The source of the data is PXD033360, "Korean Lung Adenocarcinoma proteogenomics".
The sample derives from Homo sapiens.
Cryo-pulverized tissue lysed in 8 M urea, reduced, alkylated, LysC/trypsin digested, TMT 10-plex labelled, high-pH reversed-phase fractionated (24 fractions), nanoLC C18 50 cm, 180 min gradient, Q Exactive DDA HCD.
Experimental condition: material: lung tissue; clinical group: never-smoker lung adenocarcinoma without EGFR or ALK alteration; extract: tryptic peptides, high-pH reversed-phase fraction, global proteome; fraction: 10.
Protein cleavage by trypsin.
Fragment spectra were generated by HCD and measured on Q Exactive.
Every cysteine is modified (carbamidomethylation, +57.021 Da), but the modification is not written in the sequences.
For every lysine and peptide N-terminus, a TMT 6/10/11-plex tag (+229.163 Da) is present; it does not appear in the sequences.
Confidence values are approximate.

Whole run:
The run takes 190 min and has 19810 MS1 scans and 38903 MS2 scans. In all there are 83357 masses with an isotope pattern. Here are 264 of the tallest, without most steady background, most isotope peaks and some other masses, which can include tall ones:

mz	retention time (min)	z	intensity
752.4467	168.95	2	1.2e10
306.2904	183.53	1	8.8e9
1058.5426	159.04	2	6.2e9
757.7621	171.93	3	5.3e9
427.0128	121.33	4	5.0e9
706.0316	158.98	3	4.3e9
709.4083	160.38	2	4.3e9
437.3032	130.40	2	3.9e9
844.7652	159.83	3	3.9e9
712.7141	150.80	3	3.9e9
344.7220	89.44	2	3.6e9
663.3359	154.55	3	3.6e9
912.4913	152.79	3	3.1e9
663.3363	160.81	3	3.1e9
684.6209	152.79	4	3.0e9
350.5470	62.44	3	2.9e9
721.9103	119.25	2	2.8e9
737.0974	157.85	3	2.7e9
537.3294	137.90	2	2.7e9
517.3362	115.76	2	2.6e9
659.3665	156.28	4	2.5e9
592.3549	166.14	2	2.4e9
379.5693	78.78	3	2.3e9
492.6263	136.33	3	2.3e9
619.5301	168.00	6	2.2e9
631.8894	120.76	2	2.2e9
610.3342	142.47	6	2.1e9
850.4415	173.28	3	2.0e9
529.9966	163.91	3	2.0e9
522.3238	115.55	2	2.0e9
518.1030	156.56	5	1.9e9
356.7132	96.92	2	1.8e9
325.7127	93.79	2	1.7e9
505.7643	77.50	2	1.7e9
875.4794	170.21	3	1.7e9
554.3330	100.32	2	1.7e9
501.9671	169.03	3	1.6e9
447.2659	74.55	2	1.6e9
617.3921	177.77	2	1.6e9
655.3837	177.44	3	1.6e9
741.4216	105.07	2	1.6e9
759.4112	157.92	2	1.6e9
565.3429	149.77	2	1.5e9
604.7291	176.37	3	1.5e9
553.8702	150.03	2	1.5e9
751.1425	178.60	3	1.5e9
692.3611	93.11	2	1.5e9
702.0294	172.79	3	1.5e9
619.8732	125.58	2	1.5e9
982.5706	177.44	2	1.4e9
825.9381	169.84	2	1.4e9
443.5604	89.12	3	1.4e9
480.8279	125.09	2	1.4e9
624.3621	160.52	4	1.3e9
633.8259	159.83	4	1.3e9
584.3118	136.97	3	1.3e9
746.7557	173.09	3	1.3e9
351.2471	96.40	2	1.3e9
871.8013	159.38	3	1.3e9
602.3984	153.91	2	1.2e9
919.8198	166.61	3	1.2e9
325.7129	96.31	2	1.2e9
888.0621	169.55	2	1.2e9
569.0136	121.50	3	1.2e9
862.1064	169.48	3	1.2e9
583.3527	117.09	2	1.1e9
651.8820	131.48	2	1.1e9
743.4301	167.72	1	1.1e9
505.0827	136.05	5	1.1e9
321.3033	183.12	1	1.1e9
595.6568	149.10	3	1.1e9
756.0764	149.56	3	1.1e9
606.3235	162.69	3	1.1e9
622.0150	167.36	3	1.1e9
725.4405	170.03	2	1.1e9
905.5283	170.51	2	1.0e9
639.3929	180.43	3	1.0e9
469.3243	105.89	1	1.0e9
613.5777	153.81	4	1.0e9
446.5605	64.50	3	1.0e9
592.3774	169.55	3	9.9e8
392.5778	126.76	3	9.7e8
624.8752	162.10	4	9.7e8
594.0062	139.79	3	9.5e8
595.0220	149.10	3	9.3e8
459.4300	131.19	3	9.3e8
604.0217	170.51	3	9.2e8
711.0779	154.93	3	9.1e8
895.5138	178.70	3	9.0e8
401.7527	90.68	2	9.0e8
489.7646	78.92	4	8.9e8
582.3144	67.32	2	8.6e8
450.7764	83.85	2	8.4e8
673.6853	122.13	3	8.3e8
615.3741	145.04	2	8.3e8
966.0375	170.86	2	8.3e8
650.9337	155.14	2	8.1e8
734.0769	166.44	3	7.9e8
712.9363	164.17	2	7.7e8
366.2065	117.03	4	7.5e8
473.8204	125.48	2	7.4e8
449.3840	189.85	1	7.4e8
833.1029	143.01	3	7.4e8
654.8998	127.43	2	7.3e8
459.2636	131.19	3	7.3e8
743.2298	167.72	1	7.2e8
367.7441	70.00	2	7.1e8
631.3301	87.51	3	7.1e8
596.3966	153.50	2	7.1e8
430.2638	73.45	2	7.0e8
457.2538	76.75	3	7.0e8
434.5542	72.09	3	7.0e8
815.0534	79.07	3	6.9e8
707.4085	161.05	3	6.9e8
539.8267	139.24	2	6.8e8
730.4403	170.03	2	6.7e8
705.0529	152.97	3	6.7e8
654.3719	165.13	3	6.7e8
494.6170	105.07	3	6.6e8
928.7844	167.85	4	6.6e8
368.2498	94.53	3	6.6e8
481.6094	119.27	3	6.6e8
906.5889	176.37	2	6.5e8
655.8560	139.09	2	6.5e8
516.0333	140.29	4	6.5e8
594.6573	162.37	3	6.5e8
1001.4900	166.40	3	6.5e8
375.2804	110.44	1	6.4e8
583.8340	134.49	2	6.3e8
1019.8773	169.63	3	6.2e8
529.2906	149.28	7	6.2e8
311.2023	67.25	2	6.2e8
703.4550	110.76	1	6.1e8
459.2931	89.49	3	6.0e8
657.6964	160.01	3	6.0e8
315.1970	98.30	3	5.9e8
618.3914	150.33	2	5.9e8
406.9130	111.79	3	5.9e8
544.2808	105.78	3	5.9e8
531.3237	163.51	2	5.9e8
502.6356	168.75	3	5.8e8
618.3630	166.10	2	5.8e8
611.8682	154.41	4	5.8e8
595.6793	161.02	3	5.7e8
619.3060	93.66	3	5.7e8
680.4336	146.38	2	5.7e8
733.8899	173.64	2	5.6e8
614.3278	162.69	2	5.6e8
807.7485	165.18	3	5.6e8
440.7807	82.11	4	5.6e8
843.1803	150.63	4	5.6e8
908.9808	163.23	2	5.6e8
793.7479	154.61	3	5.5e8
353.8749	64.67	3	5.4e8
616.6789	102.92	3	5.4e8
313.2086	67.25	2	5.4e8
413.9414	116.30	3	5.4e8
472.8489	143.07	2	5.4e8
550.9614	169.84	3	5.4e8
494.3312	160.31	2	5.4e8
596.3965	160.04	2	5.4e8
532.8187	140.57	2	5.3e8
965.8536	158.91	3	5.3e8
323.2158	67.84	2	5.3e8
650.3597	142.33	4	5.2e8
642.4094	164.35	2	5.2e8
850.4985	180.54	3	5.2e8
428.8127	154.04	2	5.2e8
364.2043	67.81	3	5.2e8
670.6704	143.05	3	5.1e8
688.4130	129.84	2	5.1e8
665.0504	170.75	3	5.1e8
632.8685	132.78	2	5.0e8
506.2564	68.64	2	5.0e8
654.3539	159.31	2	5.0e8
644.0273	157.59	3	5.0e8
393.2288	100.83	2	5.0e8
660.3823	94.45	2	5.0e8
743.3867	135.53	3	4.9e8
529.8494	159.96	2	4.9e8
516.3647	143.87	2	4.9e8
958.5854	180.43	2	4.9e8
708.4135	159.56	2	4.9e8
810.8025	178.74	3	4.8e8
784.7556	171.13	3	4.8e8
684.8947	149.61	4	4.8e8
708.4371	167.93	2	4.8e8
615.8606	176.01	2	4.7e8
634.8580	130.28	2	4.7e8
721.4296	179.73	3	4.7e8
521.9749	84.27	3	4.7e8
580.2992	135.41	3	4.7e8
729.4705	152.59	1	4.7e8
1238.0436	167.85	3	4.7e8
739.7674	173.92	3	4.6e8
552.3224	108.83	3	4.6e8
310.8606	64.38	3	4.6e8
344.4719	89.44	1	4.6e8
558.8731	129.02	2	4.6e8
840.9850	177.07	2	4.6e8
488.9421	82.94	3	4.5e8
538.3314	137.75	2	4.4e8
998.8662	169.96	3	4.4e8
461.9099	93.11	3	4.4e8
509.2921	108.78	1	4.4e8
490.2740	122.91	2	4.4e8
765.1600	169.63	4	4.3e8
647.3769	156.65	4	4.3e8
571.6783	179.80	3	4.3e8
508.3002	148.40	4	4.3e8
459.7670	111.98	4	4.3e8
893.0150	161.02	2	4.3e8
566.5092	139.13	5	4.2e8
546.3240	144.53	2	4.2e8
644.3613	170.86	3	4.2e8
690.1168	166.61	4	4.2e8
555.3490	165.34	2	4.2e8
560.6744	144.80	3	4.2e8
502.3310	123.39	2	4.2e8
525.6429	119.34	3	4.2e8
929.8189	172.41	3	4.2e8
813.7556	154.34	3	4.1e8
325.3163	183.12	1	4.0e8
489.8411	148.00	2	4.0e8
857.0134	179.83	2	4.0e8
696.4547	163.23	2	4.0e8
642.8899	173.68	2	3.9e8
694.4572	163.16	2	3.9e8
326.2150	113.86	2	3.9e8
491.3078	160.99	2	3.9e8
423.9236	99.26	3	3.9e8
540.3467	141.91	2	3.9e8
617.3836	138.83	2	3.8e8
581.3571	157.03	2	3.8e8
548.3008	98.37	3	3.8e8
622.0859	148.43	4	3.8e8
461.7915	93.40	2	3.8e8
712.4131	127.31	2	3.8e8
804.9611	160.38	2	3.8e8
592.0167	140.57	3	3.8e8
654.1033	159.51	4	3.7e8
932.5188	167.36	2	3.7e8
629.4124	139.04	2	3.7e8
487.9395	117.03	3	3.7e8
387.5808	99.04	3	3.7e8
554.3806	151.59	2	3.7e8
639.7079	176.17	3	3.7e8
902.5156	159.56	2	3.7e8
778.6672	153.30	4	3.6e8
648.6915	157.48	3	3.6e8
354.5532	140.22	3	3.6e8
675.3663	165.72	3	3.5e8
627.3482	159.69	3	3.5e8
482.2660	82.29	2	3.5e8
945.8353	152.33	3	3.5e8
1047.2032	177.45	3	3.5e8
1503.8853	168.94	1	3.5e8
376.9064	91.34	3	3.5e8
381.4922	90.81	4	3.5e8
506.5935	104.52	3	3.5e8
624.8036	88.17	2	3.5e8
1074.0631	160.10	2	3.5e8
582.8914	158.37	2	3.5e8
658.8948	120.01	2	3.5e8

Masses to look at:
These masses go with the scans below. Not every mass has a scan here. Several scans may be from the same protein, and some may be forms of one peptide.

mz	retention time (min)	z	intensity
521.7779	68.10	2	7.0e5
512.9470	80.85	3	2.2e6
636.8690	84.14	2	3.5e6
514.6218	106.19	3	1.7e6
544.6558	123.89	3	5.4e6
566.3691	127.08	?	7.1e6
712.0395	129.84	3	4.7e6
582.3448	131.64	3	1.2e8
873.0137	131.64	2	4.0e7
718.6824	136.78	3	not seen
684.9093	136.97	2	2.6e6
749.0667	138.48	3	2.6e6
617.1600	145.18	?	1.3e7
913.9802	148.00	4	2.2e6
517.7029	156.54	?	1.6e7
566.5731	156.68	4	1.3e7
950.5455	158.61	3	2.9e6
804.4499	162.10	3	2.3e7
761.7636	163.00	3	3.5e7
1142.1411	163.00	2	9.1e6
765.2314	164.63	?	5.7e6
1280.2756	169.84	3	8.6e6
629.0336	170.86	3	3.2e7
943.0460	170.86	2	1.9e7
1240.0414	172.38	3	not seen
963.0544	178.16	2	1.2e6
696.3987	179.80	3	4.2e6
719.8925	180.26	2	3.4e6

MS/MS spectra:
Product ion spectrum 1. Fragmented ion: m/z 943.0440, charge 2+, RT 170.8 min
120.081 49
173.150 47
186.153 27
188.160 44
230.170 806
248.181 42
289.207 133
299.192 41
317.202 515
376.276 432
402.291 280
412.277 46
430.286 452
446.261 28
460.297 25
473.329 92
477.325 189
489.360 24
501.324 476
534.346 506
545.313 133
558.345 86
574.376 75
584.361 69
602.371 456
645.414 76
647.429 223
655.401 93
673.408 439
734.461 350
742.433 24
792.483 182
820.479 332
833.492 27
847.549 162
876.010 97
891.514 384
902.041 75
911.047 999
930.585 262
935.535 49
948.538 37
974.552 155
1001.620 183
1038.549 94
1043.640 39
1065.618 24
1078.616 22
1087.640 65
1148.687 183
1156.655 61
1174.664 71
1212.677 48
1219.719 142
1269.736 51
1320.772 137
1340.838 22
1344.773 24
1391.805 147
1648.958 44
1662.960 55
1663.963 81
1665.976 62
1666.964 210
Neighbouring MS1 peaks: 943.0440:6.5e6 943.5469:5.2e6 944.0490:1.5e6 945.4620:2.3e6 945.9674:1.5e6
Best match: SIATAFAM(ox)LSLGTK (confidence 99%)
Protein: Alpha-1-antitrypsin (SERPINA1, P01009)
Ion assignments: 120.08: immonium F; 230.17: tag ion; 289.21: a1; 317.20: b1; 376.28: y1; 402.29: a2; 412.28: b2-H2O; 430.29: b2; 460.30: y2-NH3; 473.33: a3; 477.33: y2; 501.32: b3; 534.35: y3; 574.38: a4; 584.36: b4-H2O; 602.37: b4; 645.41: a5; 647.43: y4; 655.40: b5-H2O; 673.41: b5; 734.46: y5; 792.48: a6; 820.48: b6; 847.55: y6; 891.51: b7; 911.05: p-CH4SO^2; 930.59: y7-CH4SO; 974.55: b8-CH4SO; 1001.62: y8-CH4SO; 1038.55: b8; 1065.62: y8; 1087.64: b9-CH4SO; 1148.69: y9-CH4SO; 1174.66: b10-CH4SO; 1212.68: y9; 1219.72: y10-CH4SO; 1320.77: y11-CH4SO; 1344.77: b12-CH4SO; 1391.81: y12-CH4SO

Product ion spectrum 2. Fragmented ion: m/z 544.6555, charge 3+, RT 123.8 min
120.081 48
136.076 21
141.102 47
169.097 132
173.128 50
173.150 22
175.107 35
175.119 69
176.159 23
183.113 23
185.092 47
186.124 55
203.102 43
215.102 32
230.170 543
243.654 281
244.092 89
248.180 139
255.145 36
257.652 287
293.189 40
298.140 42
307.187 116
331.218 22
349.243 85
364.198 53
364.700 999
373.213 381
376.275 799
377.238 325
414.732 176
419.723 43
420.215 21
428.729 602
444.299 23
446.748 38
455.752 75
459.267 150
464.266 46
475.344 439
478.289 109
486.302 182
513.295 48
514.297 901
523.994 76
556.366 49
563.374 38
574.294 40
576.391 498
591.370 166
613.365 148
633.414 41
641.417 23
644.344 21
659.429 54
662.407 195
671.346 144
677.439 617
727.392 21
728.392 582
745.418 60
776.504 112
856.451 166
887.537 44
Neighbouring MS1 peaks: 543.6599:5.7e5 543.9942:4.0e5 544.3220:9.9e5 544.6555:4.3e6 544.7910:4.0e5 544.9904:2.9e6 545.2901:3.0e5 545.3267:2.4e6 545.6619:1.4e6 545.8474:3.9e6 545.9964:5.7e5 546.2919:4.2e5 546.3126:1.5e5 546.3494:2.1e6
Best match: FHVDQVTTVK (confidence 99%)
Protein: Alpha-1-antitrypsin (SERPINA1, P01009)
Ion assignments: 120.08: immonium F; 175.11: int. TT-CO; 185.09: int. TT-H2O; 203.10: int. TT; 215.10: int. VD; 230.17: tag ion; 244.09: int. DQ; 257.65: b2^2; 307.19: b3^2; 349.24: a1; 364.70: b4^2; 376.28: y1; 377.24: b1; 419.72: b5-H2O^2; 420.22: b5-NH3^2; 428.73: b5^2; 475.34: y2; 486.30: a2; 514.30: b2; 576.39: y3; 613.37: b3; 659.43: y4-H2O; 677.44: y4; 728.39: b4; 776.50: y5; 856.45: b5; 887.54: y6-NH3

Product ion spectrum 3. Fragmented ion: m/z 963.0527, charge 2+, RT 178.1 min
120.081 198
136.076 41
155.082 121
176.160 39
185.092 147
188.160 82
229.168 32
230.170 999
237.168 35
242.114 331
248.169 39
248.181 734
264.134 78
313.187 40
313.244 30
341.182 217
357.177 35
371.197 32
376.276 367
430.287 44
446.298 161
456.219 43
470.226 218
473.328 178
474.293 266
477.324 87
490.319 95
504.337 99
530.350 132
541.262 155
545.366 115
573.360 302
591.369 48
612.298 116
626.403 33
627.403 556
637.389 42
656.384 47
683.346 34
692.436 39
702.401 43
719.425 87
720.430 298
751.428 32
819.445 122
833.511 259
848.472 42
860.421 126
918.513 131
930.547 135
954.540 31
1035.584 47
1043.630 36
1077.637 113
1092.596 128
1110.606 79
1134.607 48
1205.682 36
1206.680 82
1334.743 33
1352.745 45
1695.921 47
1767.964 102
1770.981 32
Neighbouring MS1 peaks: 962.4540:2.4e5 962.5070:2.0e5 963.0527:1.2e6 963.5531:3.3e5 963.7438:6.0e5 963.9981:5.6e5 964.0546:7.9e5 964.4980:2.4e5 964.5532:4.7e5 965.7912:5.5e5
Best match: PFVFLMIEQNTK (confidence 99%)
Protein: Alpha-1-antitrypsin (SERPINA1, P01009)
Ion assignments: 120.08: immonium F; 230.17: tag ion; 376.28: y1; 446.30: a2; 474.29: b2; 477.32: y2; 545.37: a3; 573.36: b3; 591.37: y3; 692.44: a4; 702.40: y4-NH3; 719.43: y4; 720.43: b4; 833.51: b5; 848.47: y5; 954.54: p-NH3^2; 1077.64: b7; 1092.60: y7; 1205.68: y8; 1206.68: b8; 1334.74: b9; 1352.75: y9

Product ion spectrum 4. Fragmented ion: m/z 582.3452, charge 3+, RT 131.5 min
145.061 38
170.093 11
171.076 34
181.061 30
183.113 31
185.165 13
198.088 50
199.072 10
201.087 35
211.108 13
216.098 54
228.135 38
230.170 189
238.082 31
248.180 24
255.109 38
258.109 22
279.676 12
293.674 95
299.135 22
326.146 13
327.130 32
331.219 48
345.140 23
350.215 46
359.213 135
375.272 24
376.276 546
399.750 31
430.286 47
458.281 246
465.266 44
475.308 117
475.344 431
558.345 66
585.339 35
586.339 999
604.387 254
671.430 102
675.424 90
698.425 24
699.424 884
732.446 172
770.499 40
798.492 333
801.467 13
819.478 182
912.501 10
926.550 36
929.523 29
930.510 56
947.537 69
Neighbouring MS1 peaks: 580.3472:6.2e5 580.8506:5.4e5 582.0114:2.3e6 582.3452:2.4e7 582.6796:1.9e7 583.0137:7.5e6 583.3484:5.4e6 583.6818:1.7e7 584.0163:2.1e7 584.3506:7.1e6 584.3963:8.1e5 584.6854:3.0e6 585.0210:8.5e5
Best match: EVQLVQSGAEVK (confidence 99%)
Protein: Immunoglobulin heavy variable 5-51 (IGHV5-51, A0A0C4DH38) (or a close relative)
Ion assignments: 145.06: int. SG; 198.09: int. QS-H2O; 201.09: int. AE; 216.10: int. QS; 228.14: int. VQ; 230.17: tag ion; 258.11: int. GAE; 331.22: a1; 345.14: int. SGAE; 359.21: b1; 376.28: y1; 430.29: a2; 458.28: b2; 465.27: y7-H2O^2; 475.34: y2; 558.35: a3; 586.34: b3; 604.39: y3; 671.43: a4; 675.42: y4; 699.42: b4; 732.45: y5; 770.50: a5; 798.49: b5; 801.47: y6-H2O; 819.48: y6; 926.55: b6; 929.52: y7-H2O; 930.51: y7-NH3; 947.54: y7

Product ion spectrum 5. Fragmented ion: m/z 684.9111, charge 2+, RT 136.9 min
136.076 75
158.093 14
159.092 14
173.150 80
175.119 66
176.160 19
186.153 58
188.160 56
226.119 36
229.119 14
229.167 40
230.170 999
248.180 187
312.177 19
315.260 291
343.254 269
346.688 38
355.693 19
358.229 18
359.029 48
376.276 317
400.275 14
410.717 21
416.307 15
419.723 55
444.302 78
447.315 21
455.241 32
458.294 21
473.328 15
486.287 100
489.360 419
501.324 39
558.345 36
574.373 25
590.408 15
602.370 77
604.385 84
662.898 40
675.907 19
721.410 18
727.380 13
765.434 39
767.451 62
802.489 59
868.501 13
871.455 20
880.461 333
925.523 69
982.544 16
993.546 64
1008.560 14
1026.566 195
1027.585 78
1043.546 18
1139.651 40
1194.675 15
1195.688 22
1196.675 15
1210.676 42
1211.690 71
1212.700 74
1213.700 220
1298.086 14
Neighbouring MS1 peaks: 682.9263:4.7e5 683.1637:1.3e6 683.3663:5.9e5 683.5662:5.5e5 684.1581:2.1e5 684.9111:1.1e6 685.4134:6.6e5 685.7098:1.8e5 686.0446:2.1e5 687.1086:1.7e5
Best match: ITGTYDLK (confidence 99%)
Protein: Alpha-1-antitrypsin (SERPINA1, P01009)
Ion assignments: 136.08: immonium Y; 229.12: int. DL; 230.17: tag ion; 315.26: a1; 343.25: b1; 376.28: y1; 416.31: a2; 444.30: b2; 473.33: a3; 489.36: y2; 501.32: b3; 574.37: a4; 602.37: b4; 604.39: y3; 675.91: p-H2O^2; 765.43: b5; 767.45: y4; 868.50: y5; 880.46: b6; 925.52: y6; 993.55: b7; 1008.56: y7-H2O; 1026.57: y7

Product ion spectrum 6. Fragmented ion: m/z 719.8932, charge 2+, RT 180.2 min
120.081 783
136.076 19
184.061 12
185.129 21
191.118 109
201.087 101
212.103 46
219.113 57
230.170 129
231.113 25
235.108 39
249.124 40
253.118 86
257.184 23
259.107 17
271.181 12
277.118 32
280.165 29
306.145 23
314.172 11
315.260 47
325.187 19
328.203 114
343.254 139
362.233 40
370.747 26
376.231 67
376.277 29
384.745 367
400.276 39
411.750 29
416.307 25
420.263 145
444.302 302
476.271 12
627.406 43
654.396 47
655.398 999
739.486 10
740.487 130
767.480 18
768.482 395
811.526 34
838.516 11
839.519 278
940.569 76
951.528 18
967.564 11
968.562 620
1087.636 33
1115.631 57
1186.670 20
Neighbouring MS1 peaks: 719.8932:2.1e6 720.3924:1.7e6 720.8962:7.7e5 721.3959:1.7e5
Best match: ITPNLAEFAFS (confidence 99%)
Protein: Alpha-1-antitrypsin (SERPINA1, P01009)
Ion assignments: 120.08: immonium F; 185.13: int. LA; 191.12: int. FA-CO; 201.09: int. AE; 212.10: int. PN; 219.11: int. FA; 230.17: tag ion; 235.11: y2-H2O; 249.12: int. EF-CO; 253.12: y2; 259.11: int. EF-H2O; 277.12: int. EF; 306.15: y3-H2O; 314.17: int. LAE; 315.26: a1; 325.19: int. PNL; 343.25: b1; 416.31: a2; 444.30: b2; 627.41: a4; 655.40: b4; 740.49: a5; 768.48: b5; 811.53: a6; 839.52: b6; 940.57: a7; 951.53: b7-NH3; 968.56: b7; 1087.64: a8; 1115.63: b8; 1186.67: b9

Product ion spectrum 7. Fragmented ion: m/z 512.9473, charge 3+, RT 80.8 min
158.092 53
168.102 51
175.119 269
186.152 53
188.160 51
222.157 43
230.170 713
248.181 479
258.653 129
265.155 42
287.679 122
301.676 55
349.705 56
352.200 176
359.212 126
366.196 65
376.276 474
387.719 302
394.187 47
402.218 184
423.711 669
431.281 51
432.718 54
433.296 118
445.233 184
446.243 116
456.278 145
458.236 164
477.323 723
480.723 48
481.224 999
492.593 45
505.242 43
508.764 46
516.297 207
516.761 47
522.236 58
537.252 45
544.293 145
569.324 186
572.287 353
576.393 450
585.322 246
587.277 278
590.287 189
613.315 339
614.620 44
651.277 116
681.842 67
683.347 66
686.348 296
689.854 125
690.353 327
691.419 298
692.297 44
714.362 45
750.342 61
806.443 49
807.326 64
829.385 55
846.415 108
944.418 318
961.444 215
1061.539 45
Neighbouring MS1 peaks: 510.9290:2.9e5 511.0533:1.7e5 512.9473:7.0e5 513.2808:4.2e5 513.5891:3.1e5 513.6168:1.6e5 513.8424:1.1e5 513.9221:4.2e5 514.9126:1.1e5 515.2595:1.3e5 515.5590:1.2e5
Best match: SREEDDVTK (confidence 99%)
Protein: Wolframin (WFS1, O76024)
Ion assignments: 230.17: tag ion; 301.68: b3^2; 366.20: b4^2; 376.28: y1; 423.71: b5^2; 456.28: b2-NH3; 477.32: y2; 481.22: b6^2; 576.39: y3; 585.32: b3-NH3; 691.42: y4; 714.36: b4-NH3; 806.44: y5; 829.39: b5-NH3; 846.42: b5; 944.42: b6-NH3; 961.44: b6

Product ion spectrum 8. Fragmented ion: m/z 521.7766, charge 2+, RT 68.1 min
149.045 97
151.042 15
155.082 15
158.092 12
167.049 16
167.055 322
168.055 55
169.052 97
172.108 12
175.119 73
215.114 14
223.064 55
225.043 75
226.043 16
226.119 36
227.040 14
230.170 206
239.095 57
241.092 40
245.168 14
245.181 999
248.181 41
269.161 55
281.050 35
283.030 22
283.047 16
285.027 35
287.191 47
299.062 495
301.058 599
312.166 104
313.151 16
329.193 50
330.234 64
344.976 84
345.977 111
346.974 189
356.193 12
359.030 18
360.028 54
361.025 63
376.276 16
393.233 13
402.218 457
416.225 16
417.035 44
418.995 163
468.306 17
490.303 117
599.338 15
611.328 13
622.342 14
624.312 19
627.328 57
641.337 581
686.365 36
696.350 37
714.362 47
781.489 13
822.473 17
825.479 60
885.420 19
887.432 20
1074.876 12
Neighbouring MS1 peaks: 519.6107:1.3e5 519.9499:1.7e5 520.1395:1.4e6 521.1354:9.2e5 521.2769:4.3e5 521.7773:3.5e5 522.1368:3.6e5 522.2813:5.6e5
Best match: GDPQSPGR (confidence 98%)
Protein: NHS-like protein 1 (NHSL1, Q5SYE7)
Ion assignments: 158.09: y1-NH3; 175.12: y1; 215.11: y2-NH3; 230.17: tag ion; 287.19: b1; 312.17: y3-NH3; 313.15: int. PQS; 329.19: y3; 402.22: b2; 416.23: y4; 599.34: a4; 624.31: y6-NH3; 627.33: b4; 641.34: y6; 686.37: a5; 696.35: b5-H2O; 714.36: b5

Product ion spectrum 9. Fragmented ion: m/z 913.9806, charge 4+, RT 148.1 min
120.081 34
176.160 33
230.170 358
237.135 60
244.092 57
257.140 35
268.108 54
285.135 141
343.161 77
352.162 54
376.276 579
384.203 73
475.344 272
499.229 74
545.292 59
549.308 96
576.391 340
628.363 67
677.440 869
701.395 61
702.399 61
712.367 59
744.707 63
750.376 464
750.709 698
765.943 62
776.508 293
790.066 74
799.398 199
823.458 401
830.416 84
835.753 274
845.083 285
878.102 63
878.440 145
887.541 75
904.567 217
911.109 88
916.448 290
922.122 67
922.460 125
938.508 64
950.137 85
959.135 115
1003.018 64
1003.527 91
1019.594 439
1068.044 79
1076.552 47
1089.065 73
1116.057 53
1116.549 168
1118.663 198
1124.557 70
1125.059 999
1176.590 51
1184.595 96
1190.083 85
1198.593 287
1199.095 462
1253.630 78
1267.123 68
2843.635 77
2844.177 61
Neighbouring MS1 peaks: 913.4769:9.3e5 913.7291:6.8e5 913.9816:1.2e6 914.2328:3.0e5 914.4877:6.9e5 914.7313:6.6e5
Best match: WERPFEVKDTEEEDFHVDQVTTVK with an M+2 precursor (confidence 99%)
Protein: Alpha-1-antitrypsin (SERPINA1, P01009)
Ion assignments: 120.08: immonium F; 230.17: tag ion; 237.14: int. HV; 244.09: int. DQ; 257.14: int. FH-CO; 285.14: int. FH; 343.16: int. VDQ; 352.16: int. HVD; 376.28: y1; 384.20: int. FHV; 475.34: y2; 499.23: int. DFHV; 545.29: b2; 549.31: b9^3; 576.39: y3; 628.36: y9^2; 677.44: y4; 701.40: b3; 702.40: b3 13C; 750.38: b14^3; 750.71: b14^3 13C; 765.94: b8^2; 776.51: y5; 799.40: b15^3; 823.46: b9^2; 845.08: b16^3; 878.10: b17^3; 878.44: b17^3 13C; 887.54: y6-NH3; 904.57: y6; 916.45: b18^3; 938.51: b11^2; 959.14: b19^3; 1003.02: b12^2; 1003.53: b12^2 13C; 1019.59: y7; 1116.06: b14-H2O^2; 1116.55: b14-NH3^2; 1118.66: y8; 1125.06: b14^2; 1190.08: b15-NH3^2; 1198.59: b15^2; 1199.10: b15^2 13C; 1267.12: b16^2

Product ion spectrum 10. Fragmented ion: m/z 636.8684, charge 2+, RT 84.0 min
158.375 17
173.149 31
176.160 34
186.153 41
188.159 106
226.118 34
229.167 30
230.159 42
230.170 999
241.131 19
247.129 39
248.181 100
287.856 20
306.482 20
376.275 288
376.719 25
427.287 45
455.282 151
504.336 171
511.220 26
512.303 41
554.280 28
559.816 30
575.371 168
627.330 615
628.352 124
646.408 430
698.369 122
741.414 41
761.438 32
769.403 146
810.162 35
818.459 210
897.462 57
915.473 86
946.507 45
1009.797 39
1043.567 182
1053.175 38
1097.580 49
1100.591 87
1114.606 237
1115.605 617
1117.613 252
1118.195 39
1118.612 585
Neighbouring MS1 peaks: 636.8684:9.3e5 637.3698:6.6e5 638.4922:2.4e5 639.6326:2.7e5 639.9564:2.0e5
Best match: PQGDAAQK (confidence 99%)
Protein: Alpha-1-antitrypsin (SERPINA1, P01009)
Ion assignments: 230.17: tag ion; 376.28: y1; 427.29: a2; 455.28: b2; 504.34: y2; 512.30: b3; 575.37: y3; 627.33: b4; 628.35: p-NH3^2; 646.41: y4; 698.37: b5; 741.41: a6; 761.44: y5; 769.40: b6; 818.46: y6; 897.46: b7; 946.51: y7

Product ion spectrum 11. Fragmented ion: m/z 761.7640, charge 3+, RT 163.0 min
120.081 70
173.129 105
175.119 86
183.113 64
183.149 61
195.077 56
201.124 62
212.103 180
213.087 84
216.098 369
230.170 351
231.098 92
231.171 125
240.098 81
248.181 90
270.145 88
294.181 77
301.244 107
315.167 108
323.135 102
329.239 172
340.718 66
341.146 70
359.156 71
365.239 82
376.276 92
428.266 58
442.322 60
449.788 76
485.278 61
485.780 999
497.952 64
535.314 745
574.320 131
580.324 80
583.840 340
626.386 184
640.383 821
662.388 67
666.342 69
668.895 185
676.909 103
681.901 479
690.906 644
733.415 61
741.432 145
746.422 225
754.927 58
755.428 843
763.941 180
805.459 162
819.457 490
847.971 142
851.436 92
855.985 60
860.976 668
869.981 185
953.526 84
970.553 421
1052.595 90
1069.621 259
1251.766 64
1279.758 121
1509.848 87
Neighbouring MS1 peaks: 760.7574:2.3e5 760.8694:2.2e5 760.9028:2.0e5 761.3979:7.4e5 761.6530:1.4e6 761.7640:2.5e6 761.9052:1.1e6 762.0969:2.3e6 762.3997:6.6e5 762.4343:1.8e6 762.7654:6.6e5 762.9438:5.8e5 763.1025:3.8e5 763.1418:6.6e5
Best match: VALRGEDVPLTEQTVSQVL (confidence 99%)
Protein: Coatomer subunit zeta-1 (COPZ1, P61923)
Ion assignments: 173.13: int. TV-CO; 183.11: int. TV-H2O; 201.12: int. TV; 213.09: int. TE-H2O; 216.10: int. SQ; 230.17: tag ion; 231.10: int. TE; 231.17: y2; 301.24: a1; 315.17: int. VSQ; 329.24: b1; 341.15: int. TEQ-H2O; 359.16: int. TEQ; 428.27: b6^2; 485.78: b7^2; 535.31: b8^2; 583.84: b9^2; 640.38: b10^2; 681.90: b11-H2O^2; 690.91: b11^2; 746.42: b12-H2O^2; 755.43: b12^2; 819.46: b13^2; 860.98: b14-H2O^2; 869.98: b14^2; 953.53: b7-NH3; 970.55: b7; 1052.60: b8-NH3; 1069.62: b8; 1251.77: a10; 1279.76: b10; 1509.85: b12

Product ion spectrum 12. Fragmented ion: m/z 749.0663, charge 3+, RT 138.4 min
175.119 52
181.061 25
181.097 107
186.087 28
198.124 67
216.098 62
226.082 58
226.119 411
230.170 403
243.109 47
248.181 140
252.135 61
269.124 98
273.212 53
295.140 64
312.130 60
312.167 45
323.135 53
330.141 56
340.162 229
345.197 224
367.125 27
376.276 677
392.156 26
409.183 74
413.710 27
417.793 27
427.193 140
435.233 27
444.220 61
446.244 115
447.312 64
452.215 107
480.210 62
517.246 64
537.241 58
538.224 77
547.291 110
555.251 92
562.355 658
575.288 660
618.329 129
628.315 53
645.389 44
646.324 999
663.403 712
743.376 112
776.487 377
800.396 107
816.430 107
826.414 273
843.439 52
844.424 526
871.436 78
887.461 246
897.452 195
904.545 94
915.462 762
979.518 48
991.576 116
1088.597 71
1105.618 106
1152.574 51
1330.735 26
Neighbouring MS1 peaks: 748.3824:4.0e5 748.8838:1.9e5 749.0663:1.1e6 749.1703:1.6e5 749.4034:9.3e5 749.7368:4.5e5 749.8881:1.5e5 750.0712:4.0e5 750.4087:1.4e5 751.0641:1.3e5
Best match: DTEAPTAPQNSQLTWK (confidence 99%)
Protein: Striatin-3 (STRN3, Q13033)
Ion assignments: 198.12: int. PQ-CO; 216.10: int. SQ; 226.12: int. PQ; 230.17: tag ion; 243.11: int. QN; 312.13: int. QNS-H2O; 330.14: int. QNS; 340.16: int. PQN; 345.20: b1; 376.28: y1; 427.19: int. PQNS; 446.24: b2; 547.29: a3; 555.25: int. PQNSQ; 562.36: y2; 575.29: b3; 618.33: a4; 628.32: b4-H2O; 645.39: y3-H2O; 646.32: b4; 663.40: y3; 743.38: b5; 776.49: y4; 816.43: a6; 826.41: b6-H2O; 844.42: b6; 887.46: a7; 897.45: b7-H2O; 904.55: y5; 915.46: b7; 991.58: y6; 1088.60: y7-NH3; 1105.62: y7; 1330.74: y9

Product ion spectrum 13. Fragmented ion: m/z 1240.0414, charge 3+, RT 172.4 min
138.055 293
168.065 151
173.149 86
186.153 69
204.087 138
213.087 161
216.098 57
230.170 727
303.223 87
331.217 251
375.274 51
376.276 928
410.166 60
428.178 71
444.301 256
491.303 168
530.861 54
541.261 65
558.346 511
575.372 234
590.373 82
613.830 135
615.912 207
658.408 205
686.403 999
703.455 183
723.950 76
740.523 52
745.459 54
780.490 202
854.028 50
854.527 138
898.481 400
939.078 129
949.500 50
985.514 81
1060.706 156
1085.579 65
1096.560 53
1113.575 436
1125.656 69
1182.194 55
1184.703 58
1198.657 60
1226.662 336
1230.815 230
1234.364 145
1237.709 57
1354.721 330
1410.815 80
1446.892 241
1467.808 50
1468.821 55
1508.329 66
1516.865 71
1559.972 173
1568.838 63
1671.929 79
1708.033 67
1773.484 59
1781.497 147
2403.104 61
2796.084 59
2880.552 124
Best match: TLNQPDSQLQLTTGNGLFLSEGLKLVDK with an M+1 precursor (confidence 85%); or TLNQPDSQLQLTTGN(deam)GLFLSEGLKLVDK (confidence 10%)
Protein: Alpha-1-antitrypsin (SERPINA1, P01009)
Ion assignments, assuming the first: 213.09: int. PD; 216.10: int. SQ; 230.17: tag ion; 303.22: a1; 331.22: b1; 376.28: y1; 428.18: int. QPDS; 444.30: b2; 491.30: y2; 530.86: y5^2; 541.26: int. PDSQL; 558.35: b3; 590.37: y3; 615.91: y7^2; 658.41: a4; 686.40: b4; 703.46: y4; 723.95: y9^2; 780.49: y10^2; 854.03: y11^2; 854.53: y11^2 13C; 898.48: b6; 939.08: y13^2; 985.51: b7; 1060.71: y5; 1085.58: a8; 1113.58: b8; 1125.66: y17^2; 1182.19: y18^2; 1198.66: a9; 1226.66: b9; 1230.82: y7; 1237.71: y19-NH3^2; 1354.72: b10; 1446.89: y9; 1467.81: b11; 1468.82: b11 13C; 1559.97: y10; 1568.84: b12

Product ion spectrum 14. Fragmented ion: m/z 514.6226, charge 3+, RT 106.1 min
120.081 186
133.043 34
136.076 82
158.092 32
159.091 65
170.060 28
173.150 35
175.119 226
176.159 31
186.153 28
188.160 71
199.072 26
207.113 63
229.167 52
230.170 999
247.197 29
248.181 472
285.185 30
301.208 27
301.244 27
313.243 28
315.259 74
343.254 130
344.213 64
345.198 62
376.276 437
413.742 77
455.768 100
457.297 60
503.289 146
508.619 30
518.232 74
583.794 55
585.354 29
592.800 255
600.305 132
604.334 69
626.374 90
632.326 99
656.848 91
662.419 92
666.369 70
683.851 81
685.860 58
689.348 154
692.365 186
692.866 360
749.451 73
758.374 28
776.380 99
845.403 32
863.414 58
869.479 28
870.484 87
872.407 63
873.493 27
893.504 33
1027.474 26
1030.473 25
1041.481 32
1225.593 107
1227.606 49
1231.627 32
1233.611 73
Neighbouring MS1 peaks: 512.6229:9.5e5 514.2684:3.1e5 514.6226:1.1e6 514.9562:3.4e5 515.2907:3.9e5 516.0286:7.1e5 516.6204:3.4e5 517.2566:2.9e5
Best match: LCEGSSFRK (confidence 95%)
Protein: Engulfment and cell motility protein 2 (ELMO2, Q96JJ3)
Ion assignments: 120.08: immonium F; 133.04: immonium C(cam); 230.17: tag ion; 315.26: a1; 343.25: b1; 376.28: y1; 455.77: y6^2; 503.29: b2; 508.62: p-H2O^3; 583.79: b8^2; 600.31: y8^2; 604.33: a3; 632.33: b3; 662.42: y3-NH3; 689.35: b4; 749.45: y4-NH3; 758.37: b5-H2O; 776.38: b5; 845.40: b6-H2O; 863.41: b6; 893.50: y6-NH3

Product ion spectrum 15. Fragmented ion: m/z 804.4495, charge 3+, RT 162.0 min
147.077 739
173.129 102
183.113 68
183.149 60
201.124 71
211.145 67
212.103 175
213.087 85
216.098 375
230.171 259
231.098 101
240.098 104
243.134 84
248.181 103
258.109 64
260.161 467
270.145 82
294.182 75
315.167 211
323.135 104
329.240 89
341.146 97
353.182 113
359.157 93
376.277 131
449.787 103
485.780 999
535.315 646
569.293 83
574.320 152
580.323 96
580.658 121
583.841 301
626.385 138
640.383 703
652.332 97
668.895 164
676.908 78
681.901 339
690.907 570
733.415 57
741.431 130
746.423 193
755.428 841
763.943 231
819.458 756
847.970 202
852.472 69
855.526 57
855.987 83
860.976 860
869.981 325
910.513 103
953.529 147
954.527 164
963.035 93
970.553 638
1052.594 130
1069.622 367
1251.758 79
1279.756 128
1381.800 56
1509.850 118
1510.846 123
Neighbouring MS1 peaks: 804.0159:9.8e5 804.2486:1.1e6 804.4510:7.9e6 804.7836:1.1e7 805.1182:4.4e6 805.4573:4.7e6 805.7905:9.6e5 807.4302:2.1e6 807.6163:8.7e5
Compared with scan 11, the neutral mass is about 128.06 Da heavier. Shared peaks include that scan's b9^2, b10, b10^2, b11^2, b12, b12^2, b13^2 and b14^2.
Best match: VALRGEDVPLTEQTVSQVLQ (confidence 99%)
Protein: Coatomer subunit zeta-1 (COPZ1, P61923)
Ion assignments: 147.08: y1; 173.13: int. TV-CO; 183.11: int. TV-H2O; 183.15: int. PL-CO; 201.12: int. TV; 211.15: int. PL; 213.09: int. TE-H2O; 216.10: int. SQ; 230.17: tag ion; 231.10: int. TE; 240.10: int. EQ-H2O; 243.13: y2-NH3; 258.11: int. EQ; 260.16: y2; 315.17: int. VSQ; 329.24: b1; 341.15: int. TEQ-H2O; 359.16: int. TEQ; 485.78: b7^2; 535.32: b8^2; 569.29: int. PLTEQ; 574.32: y5; 583.84: b9^2; 640.38: b10^2; 681.90: b11-H2O^2; 690.91: b11^2; 746.42: b12-H2O^2; 755.43: b12^2; 819.46: b13^2; 855.53: b6; 860.98: b14-H2O^2; 869.98: b14^2; 910.51: b15-H2O^2; 953.53: b7-NH3; 954.53: b16-NH3^2; 963.04: b16^2; 970.55: b7; 1052.59: b8-NH3; 1069.62: b8; 1251.76: a10; 1279.76: b10; 1509.85: b12; 1510.85: b12 13C

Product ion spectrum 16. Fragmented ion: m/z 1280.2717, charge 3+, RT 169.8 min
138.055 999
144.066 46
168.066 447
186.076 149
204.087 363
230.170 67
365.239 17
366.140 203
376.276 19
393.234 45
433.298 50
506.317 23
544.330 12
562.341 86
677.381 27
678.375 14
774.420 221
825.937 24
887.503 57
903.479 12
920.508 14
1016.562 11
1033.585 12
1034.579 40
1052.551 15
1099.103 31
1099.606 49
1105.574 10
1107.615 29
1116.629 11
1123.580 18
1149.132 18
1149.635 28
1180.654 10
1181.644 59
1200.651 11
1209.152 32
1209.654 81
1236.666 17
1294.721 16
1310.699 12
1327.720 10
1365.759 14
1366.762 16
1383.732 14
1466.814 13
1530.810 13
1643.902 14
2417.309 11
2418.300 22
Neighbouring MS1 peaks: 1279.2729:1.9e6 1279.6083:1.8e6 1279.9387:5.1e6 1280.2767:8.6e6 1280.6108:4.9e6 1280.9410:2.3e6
Best match: YLGN(HexNAc4Hex5)ATAIFFLPDEGK with an M+2 precursor (confidence 90%)
Protein: Alpha-1-antitrypsin (SERPINA1, P01009)
Ion assignments: 138.06: HexNAc fragment oxonium; 144.07: HexNAc fragment oxonium; 168.07: HexNAc-2H2O oxonium; 186.08: HexNAc-H2O oxonium; 204.09: HexNAc oxonium; 230.17: tag ion; 365.24: a1; 366.14: HexHexNAc oxonium; 376.28: y1; 393.23: b1; 433.30: y2; 506.32: b2; 544.33: y3-H2O; 562.34: y3; 677.38: b4; 774.42: y5; 887.50: y6; 903.48: b7-NH3; 920.51: b7; 1016.56: b8-NH3; 1033.59: b8; 1034.58: y7; 1107.62: Y0^2; 1180.65: b9; 1181.64: y8; 1209.15: Y1^2; 1209.65: Y1^2 13C; 1294.72: y9; 1310.70: b10-NH3; 1327.72: b10; 1365.76: y10; 1366.76: y10 13C; 1466.81: y11; 2417.31: Y1; 2418.30: Y1 13C

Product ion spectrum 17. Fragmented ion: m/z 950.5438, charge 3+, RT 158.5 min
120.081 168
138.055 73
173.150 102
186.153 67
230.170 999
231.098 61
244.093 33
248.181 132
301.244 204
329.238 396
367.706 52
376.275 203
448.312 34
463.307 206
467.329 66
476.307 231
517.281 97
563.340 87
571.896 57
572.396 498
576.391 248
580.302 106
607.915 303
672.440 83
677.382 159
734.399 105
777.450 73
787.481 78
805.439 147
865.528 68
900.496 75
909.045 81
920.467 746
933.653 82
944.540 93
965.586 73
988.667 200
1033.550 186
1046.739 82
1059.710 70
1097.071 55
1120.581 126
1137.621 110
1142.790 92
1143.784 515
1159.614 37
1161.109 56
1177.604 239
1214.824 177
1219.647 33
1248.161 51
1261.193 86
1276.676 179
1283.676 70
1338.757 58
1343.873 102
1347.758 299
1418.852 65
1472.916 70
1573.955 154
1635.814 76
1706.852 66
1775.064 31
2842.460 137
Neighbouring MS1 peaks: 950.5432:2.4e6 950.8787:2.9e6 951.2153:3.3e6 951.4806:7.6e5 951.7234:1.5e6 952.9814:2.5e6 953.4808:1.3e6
Best match: VFSNGADLSGVTEEAPLKLSK (confidence 99%)
Protein: Alpha-1-antitrypsin (SERPINA1, P01009)
Ion assignments: 120.08: immonium F; 230.17: tag ion; 231.10: int. TE; 244.09: int. GAD; 301.24: a1; 329.24: b1; 376.28: y1; 448.31: a2; 463.31: y2; 467.33: y4^2; 476.31: b2; 563.34: b3; 572.40: y6^2; 576.39: y3; 607.92: y7^2; 672.44: y8^2; 677.38: b4; 734.40: b5; 777.45: a6; 787.48: y10^2; 805.44: b6; 865.53: y12^2; 909.05: y13^2; 920.47: b7; 933.65: y4; 944.54: p-H2O^3; 965.59: y14^2; 1033.55: b8; 1046.74: y5; 1120.58: b9; 1137.62: b18^2; 1143.78: y6; 1177.60: b10; 1214.82: y7; 1261.19: y20^2; 1276.68: b11; 1343.87: y8; 1472.92: y9; 1573.96: y10; 1635.81: b14; 1706.85: b15

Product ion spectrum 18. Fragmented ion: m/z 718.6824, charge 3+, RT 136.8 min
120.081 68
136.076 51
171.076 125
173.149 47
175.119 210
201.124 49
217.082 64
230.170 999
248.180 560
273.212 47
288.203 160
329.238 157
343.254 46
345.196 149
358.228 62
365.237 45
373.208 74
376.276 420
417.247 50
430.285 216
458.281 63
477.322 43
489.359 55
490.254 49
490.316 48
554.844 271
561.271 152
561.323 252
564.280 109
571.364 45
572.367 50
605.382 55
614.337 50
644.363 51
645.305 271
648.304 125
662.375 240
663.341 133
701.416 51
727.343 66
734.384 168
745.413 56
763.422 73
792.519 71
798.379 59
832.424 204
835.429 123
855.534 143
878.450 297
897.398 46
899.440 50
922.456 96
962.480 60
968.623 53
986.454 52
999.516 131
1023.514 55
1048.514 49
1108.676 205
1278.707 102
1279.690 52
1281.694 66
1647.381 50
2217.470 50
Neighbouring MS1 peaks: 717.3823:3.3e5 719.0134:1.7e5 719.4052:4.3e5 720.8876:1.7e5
Best match: VTMTTDTSTSTAYM(ox)ELR with an M+1 precursor (confidence 99%)
Protein: Immunoglobulin heavy variable 1-18 (IGHV1-18, A0A0C4DH31)
Ion assignments: 136.08: immonium Y; 175.12: y1; 230.17: tag ion; 288.20: y2; 329.24: b1; 417.25: y3; 430.29: b2; 561.32: b3; 564.28: y4; 644.36: b4-H2O; 662.38: b4; 663.34: y5-CH4SO; 727.34: y5; 734.38: y6-CH4SO; 745.41: b5-H2O; 763.42: b5; 798.38: y6; 835.43: y7-CH4SO; 878.45: b6; 899.44: y7; 922.46: y8-CH4SO; 986.45: y8; 1023.51: y9-CH4SO; 1048.51: b8-H2O

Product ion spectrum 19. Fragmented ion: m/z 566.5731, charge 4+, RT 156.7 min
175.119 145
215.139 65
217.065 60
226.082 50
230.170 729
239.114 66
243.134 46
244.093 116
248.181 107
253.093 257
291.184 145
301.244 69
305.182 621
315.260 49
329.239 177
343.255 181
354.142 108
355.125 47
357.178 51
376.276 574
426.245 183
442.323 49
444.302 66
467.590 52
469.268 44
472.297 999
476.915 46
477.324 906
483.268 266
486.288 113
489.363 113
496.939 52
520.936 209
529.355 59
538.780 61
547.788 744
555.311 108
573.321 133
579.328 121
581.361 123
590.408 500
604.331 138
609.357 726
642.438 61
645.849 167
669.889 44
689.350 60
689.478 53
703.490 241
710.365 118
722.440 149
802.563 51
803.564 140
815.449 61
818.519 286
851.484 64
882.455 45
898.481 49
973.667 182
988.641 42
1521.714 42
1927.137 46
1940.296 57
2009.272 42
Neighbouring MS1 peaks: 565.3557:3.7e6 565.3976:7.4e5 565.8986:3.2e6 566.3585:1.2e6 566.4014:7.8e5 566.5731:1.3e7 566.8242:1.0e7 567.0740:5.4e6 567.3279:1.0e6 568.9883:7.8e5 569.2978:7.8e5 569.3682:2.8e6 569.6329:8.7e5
Best match: LQ(deam)HLENELTHDIITK (confidence 99%)
Protein: Alpha-1-antitrypsin (SERPINA1, P01009)
Ion assignments: 215.14: int. LT; 226.08: int. EN-H2O; 230.17: tag ion; 239.11: int. TH; 243.13: int. LE; 244.09: int. EN; 253.09: int. HD; 305.18: b3^2; 315.26: a1; 343.26: b1; 354.14: int. THD; 357.18: int. LEN; 376.28: y1; 426.25: b5^2; 444.30: a2; 472.30: b2; 477.32: y2; 483.27: b6^2; 520.94: b11^3; 538.78: b7-H2O^2; 547.79: b7^2; 581.36: a3; 590.41: y3; 604.33: b8^2; 609.36: b3; 645.85: b9-H2O^2; 703.49: y4; 722.44: b4; 818.52: y5; 851.48: b5

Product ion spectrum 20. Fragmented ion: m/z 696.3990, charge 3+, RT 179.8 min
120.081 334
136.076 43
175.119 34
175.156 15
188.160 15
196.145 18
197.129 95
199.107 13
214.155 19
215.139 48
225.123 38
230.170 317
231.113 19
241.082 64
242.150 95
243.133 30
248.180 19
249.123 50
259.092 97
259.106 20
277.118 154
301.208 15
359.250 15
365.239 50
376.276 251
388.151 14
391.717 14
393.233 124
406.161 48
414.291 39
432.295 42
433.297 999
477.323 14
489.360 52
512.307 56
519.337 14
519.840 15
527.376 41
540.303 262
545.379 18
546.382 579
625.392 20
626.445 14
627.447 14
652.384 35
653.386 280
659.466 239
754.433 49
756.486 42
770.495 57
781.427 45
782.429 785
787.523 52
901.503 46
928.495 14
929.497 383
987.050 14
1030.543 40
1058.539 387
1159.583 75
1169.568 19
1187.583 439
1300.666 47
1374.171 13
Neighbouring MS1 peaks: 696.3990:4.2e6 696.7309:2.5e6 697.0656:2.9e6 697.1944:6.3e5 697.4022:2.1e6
Best match: YFIEFEELQLLGK (confidence 99%)
Protein: eIF-2-alpha kinase GCN2 (EIF2AK4, Q9P2K8)
Ion assignments: 120.08: immonium F; 136.08: immonium Y; 214.16: int. LQ-CO; 215.14: int. IE-CO; 225.12: int. IE-H2O; 230.17: tag ion; 241.08: int. EE-H2O; 242.15: int. LQ; 243.13: int. IE; 249.12: int. EF-CO; 259.09: int. EE; 259.11: int. EF-H2O; 277.12: int. EF; 359.25: y1-NH3; 365.24: a1; 376.28: y1; 388.15: int. EFE-H2O; 393.23: b1; 406.16: int. EFE; 433.30: y2; 512.31: a2; 540.30: b2; 546.38: y3; 625.39: a3; 653.39: b3; 659.47: y4; 754.43: a4; 770.50: y5-NH3; 782.43: b4; 787.52: y5; 901.50: a5; 929.50: b5; 1030.54: a6; 1058.54: b6; 1159.58: a7; 1169.57: b7-H2O; 1187.58: b7; 1300.67: b8

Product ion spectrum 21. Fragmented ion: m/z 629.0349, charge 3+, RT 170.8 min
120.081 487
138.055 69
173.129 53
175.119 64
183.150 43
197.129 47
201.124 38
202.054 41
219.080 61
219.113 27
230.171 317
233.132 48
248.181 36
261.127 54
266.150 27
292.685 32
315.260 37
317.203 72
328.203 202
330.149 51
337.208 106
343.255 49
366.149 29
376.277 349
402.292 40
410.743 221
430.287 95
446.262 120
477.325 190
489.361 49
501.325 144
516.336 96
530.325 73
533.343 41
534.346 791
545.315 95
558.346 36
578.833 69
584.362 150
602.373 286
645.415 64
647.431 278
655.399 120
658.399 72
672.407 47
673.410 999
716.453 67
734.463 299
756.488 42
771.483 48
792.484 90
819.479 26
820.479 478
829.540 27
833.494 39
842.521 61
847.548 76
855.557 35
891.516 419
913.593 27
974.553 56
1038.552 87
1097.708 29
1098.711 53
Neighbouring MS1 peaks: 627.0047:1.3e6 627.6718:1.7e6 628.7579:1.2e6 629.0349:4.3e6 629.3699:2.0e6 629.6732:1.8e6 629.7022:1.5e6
Same neutral mass as scan 1, at another charge and at about the same time. Recurring here: scan 1's b7, b8, y1, y2, y3, y4, y5 and y6.
Best match: SIATAFAM(ox)LSLGTK (confidence 99%)
Protein: Alpha-1-antitrypsin (SERPINA1, P01009)
Ion assignments: 120.08: immonium F; 173.13: int. LS-CO; 201.12: int. LS; 219.08: int. AM(ox); 219.11: int. AF; 230.17: tag ion; 233.13: int. M(ox)L-CO; 261.13: int. M(ox)L; 317.20: b1; 366.15: int. FAM(ox); 376.28: y1; 402.29: a2; 430.29: b2; 477.33: y2; 501.33: b3; 516.34: y3-H2O; 534.35: y3; 584.36: b4-H2O; 602.37: b4; 645.42: a5; 647.43: y4; 655.40: b5-H2O; 673.41: b5; 716.45: y5-H2O; 734.46: y5; 792.48: a6; 820.48: b6; 829.54: y6-H2O; 847.55: y6; 891.52: b7; 974.55: b8-CH4SO; 1038.55: b8

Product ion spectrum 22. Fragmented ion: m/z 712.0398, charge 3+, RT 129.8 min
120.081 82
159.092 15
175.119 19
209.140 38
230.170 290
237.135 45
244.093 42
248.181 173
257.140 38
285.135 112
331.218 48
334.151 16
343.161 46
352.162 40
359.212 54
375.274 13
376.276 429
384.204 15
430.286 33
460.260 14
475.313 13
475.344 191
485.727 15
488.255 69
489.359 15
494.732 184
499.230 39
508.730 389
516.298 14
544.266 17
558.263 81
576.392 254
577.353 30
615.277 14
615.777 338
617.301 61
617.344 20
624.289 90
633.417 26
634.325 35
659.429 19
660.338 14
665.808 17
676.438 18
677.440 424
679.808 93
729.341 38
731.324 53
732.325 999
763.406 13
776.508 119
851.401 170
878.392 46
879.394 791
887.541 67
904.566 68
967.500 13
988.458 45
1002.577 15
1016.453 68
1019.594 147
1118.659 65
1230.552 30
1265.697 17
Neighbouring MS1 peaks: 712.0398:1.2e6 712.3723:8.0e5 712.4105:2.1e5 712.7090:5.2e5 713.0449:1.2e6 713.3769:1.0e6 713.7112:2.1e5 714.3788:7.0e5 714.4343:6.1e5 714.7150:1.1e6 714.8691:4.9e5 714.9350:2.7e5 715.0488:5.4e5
Against scan 2, the neutral mass is about 502.15 Da heavier. Recurring here: that scan's y1, y2, y3, y4 and y5. Shifted by that mass, divided by the ion's charge: scan 2's b1 to 879.39 (b5 here), b2 to 1016.45 (b6 here), b2^2 to 508.73 (b6^2 here), b3^2 to 558.26 (b7^2 here), b4 to 1230.55 (b8 here).
Best match: EEEDFHVDQVTTVK (confidence 99%)
Protein: Alpha-1-antitrypsin (SERPINA1, P01009)
Ion assignments: 120.08: immonium F; 209.14: int. HV-CO; 230.17: tag ion; 237.14: int. HV; 244.09: int. DQ; 257.14: int. FH-CO; 285.14: int. FH; 331.22: a1; 343.16: int. VDQ; 352.16: int. HVD; 359.21: b1; 376.28: y1; 384.20: int. FHV; 460.26: a2; 475.34: y2; 488.26: b2; 499.23: int. DFHV; 508.73: b6^2; 558.26: b7^2; 576.39: y3; 615.78: b8^2; 617.30: b3; 659.43: y4-H2O; 677.44: y4; 679.81: b9^2; 729.34: b10^2; 732.33: b4; 776.51: y5; 851.40: a5; 879.39: b5; 887.54: y6-NH3; 904.57: y6; 988.46: a6; 1016.45: b6; 1019.59: y7; 1118.66: y8; 1230.55: b8

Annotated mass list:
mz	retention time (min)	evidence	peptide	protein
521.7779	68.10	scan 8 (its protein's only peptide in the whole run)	GDPQSPGR	NHSL1 (rests on one peptide)
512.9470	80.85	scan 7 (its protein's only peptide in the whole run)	SREEDDVTK	WFS1 (rests on one peptide)
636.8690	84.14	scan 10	PQGDAAQK	SERPINA1
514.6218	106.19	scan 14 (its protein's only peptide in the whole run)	LCEGSSFRK	ELMO2 (rests on one peptide)
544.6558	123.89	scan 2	FHVDQVTTVK	SERPINA1
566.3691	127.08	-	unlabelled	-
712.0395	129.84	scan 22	EEEDFHVDQVTTVK	SERPINA1
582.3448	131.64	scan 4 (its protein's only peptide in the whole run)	EVQLVQSGAEVK	IGHV5-51 (or a close relative) (rests on one peptide)
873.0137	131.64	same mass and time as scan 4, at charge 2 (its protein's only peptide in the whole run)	EVQLVQSGAEVK	IGHV5-51 (or a close relative) (rests on one peptide)
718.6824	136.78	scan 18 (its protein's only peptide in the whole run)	VTMTTDTSTSTAYM(ox)ELR with an M+1 precursor	IGHV1-18 (rests on one peptide)
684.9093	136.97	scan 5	ITGTYDLK	SERPINA1
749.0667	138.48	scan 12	DTEAPTAPQNSQLTWK	STRN3
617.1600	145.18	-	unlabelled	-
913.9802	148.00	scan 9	WERPFEVKDTEEEDFHVDQVTTVK with an M+2 precursor	SERPINA1
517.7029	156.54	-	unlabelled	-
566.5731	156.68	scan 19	LQ(deam)HLENELTHDIITK	SERPINA1
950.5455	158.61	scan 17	VFSNGADLSGVTEEAPLKLSK	SERPINA1
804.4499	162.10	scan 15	VALRGEDVPLTEQTVSQVLQ	COPZ1
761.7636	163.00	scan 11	VALRGEDVPLTEQTVSQVL	COPZ1
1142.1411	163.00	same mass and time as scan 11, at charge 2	VALRGEDVPLTEQTVSQVL	COPZ1
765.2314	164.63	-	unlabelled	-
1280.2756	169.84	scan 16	YLGN(HexNAc4Hex5)ATAIFFLPDEGK with an M+2 precursor	SERPINA1
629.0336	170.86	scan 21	SIATAFAM(ox)LSLGTK	SERPINA1
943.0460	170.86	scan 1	SIATAFAM(ox)LSLGTK	SERPINA1
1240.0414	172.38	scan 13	TLNQPDSQLQLTTGNGLFLSEGLKLVDK with an M+1 precursor	SERPINA1
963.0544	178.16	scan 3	PFVFLMIEQNTK	SERPINA1
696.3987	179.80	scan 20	YFIEFEELQLLGK	EIF2AK4
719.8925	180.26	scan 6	ITPNLAEFAFS	SERPINA1

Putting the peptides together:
- Scans 1, 2, 3, 5, 6, 9, 10, 13, 16, 17, 19, 21 and 22: 12 peptides of Alpha-1-antitrypsin (SERPINA1, P01009). These scans cover residues 27-34, 50-60, 80-93, 126-153, 218-241, 268-298, 317-324, 335-355 and 393-404 of its 418 residues.
- Scans 11 and 15: 2 peptides of Coatomer subunit zeta-1 (COPZ1, P61923). These scans cover residues 146-165 of its 177 residues.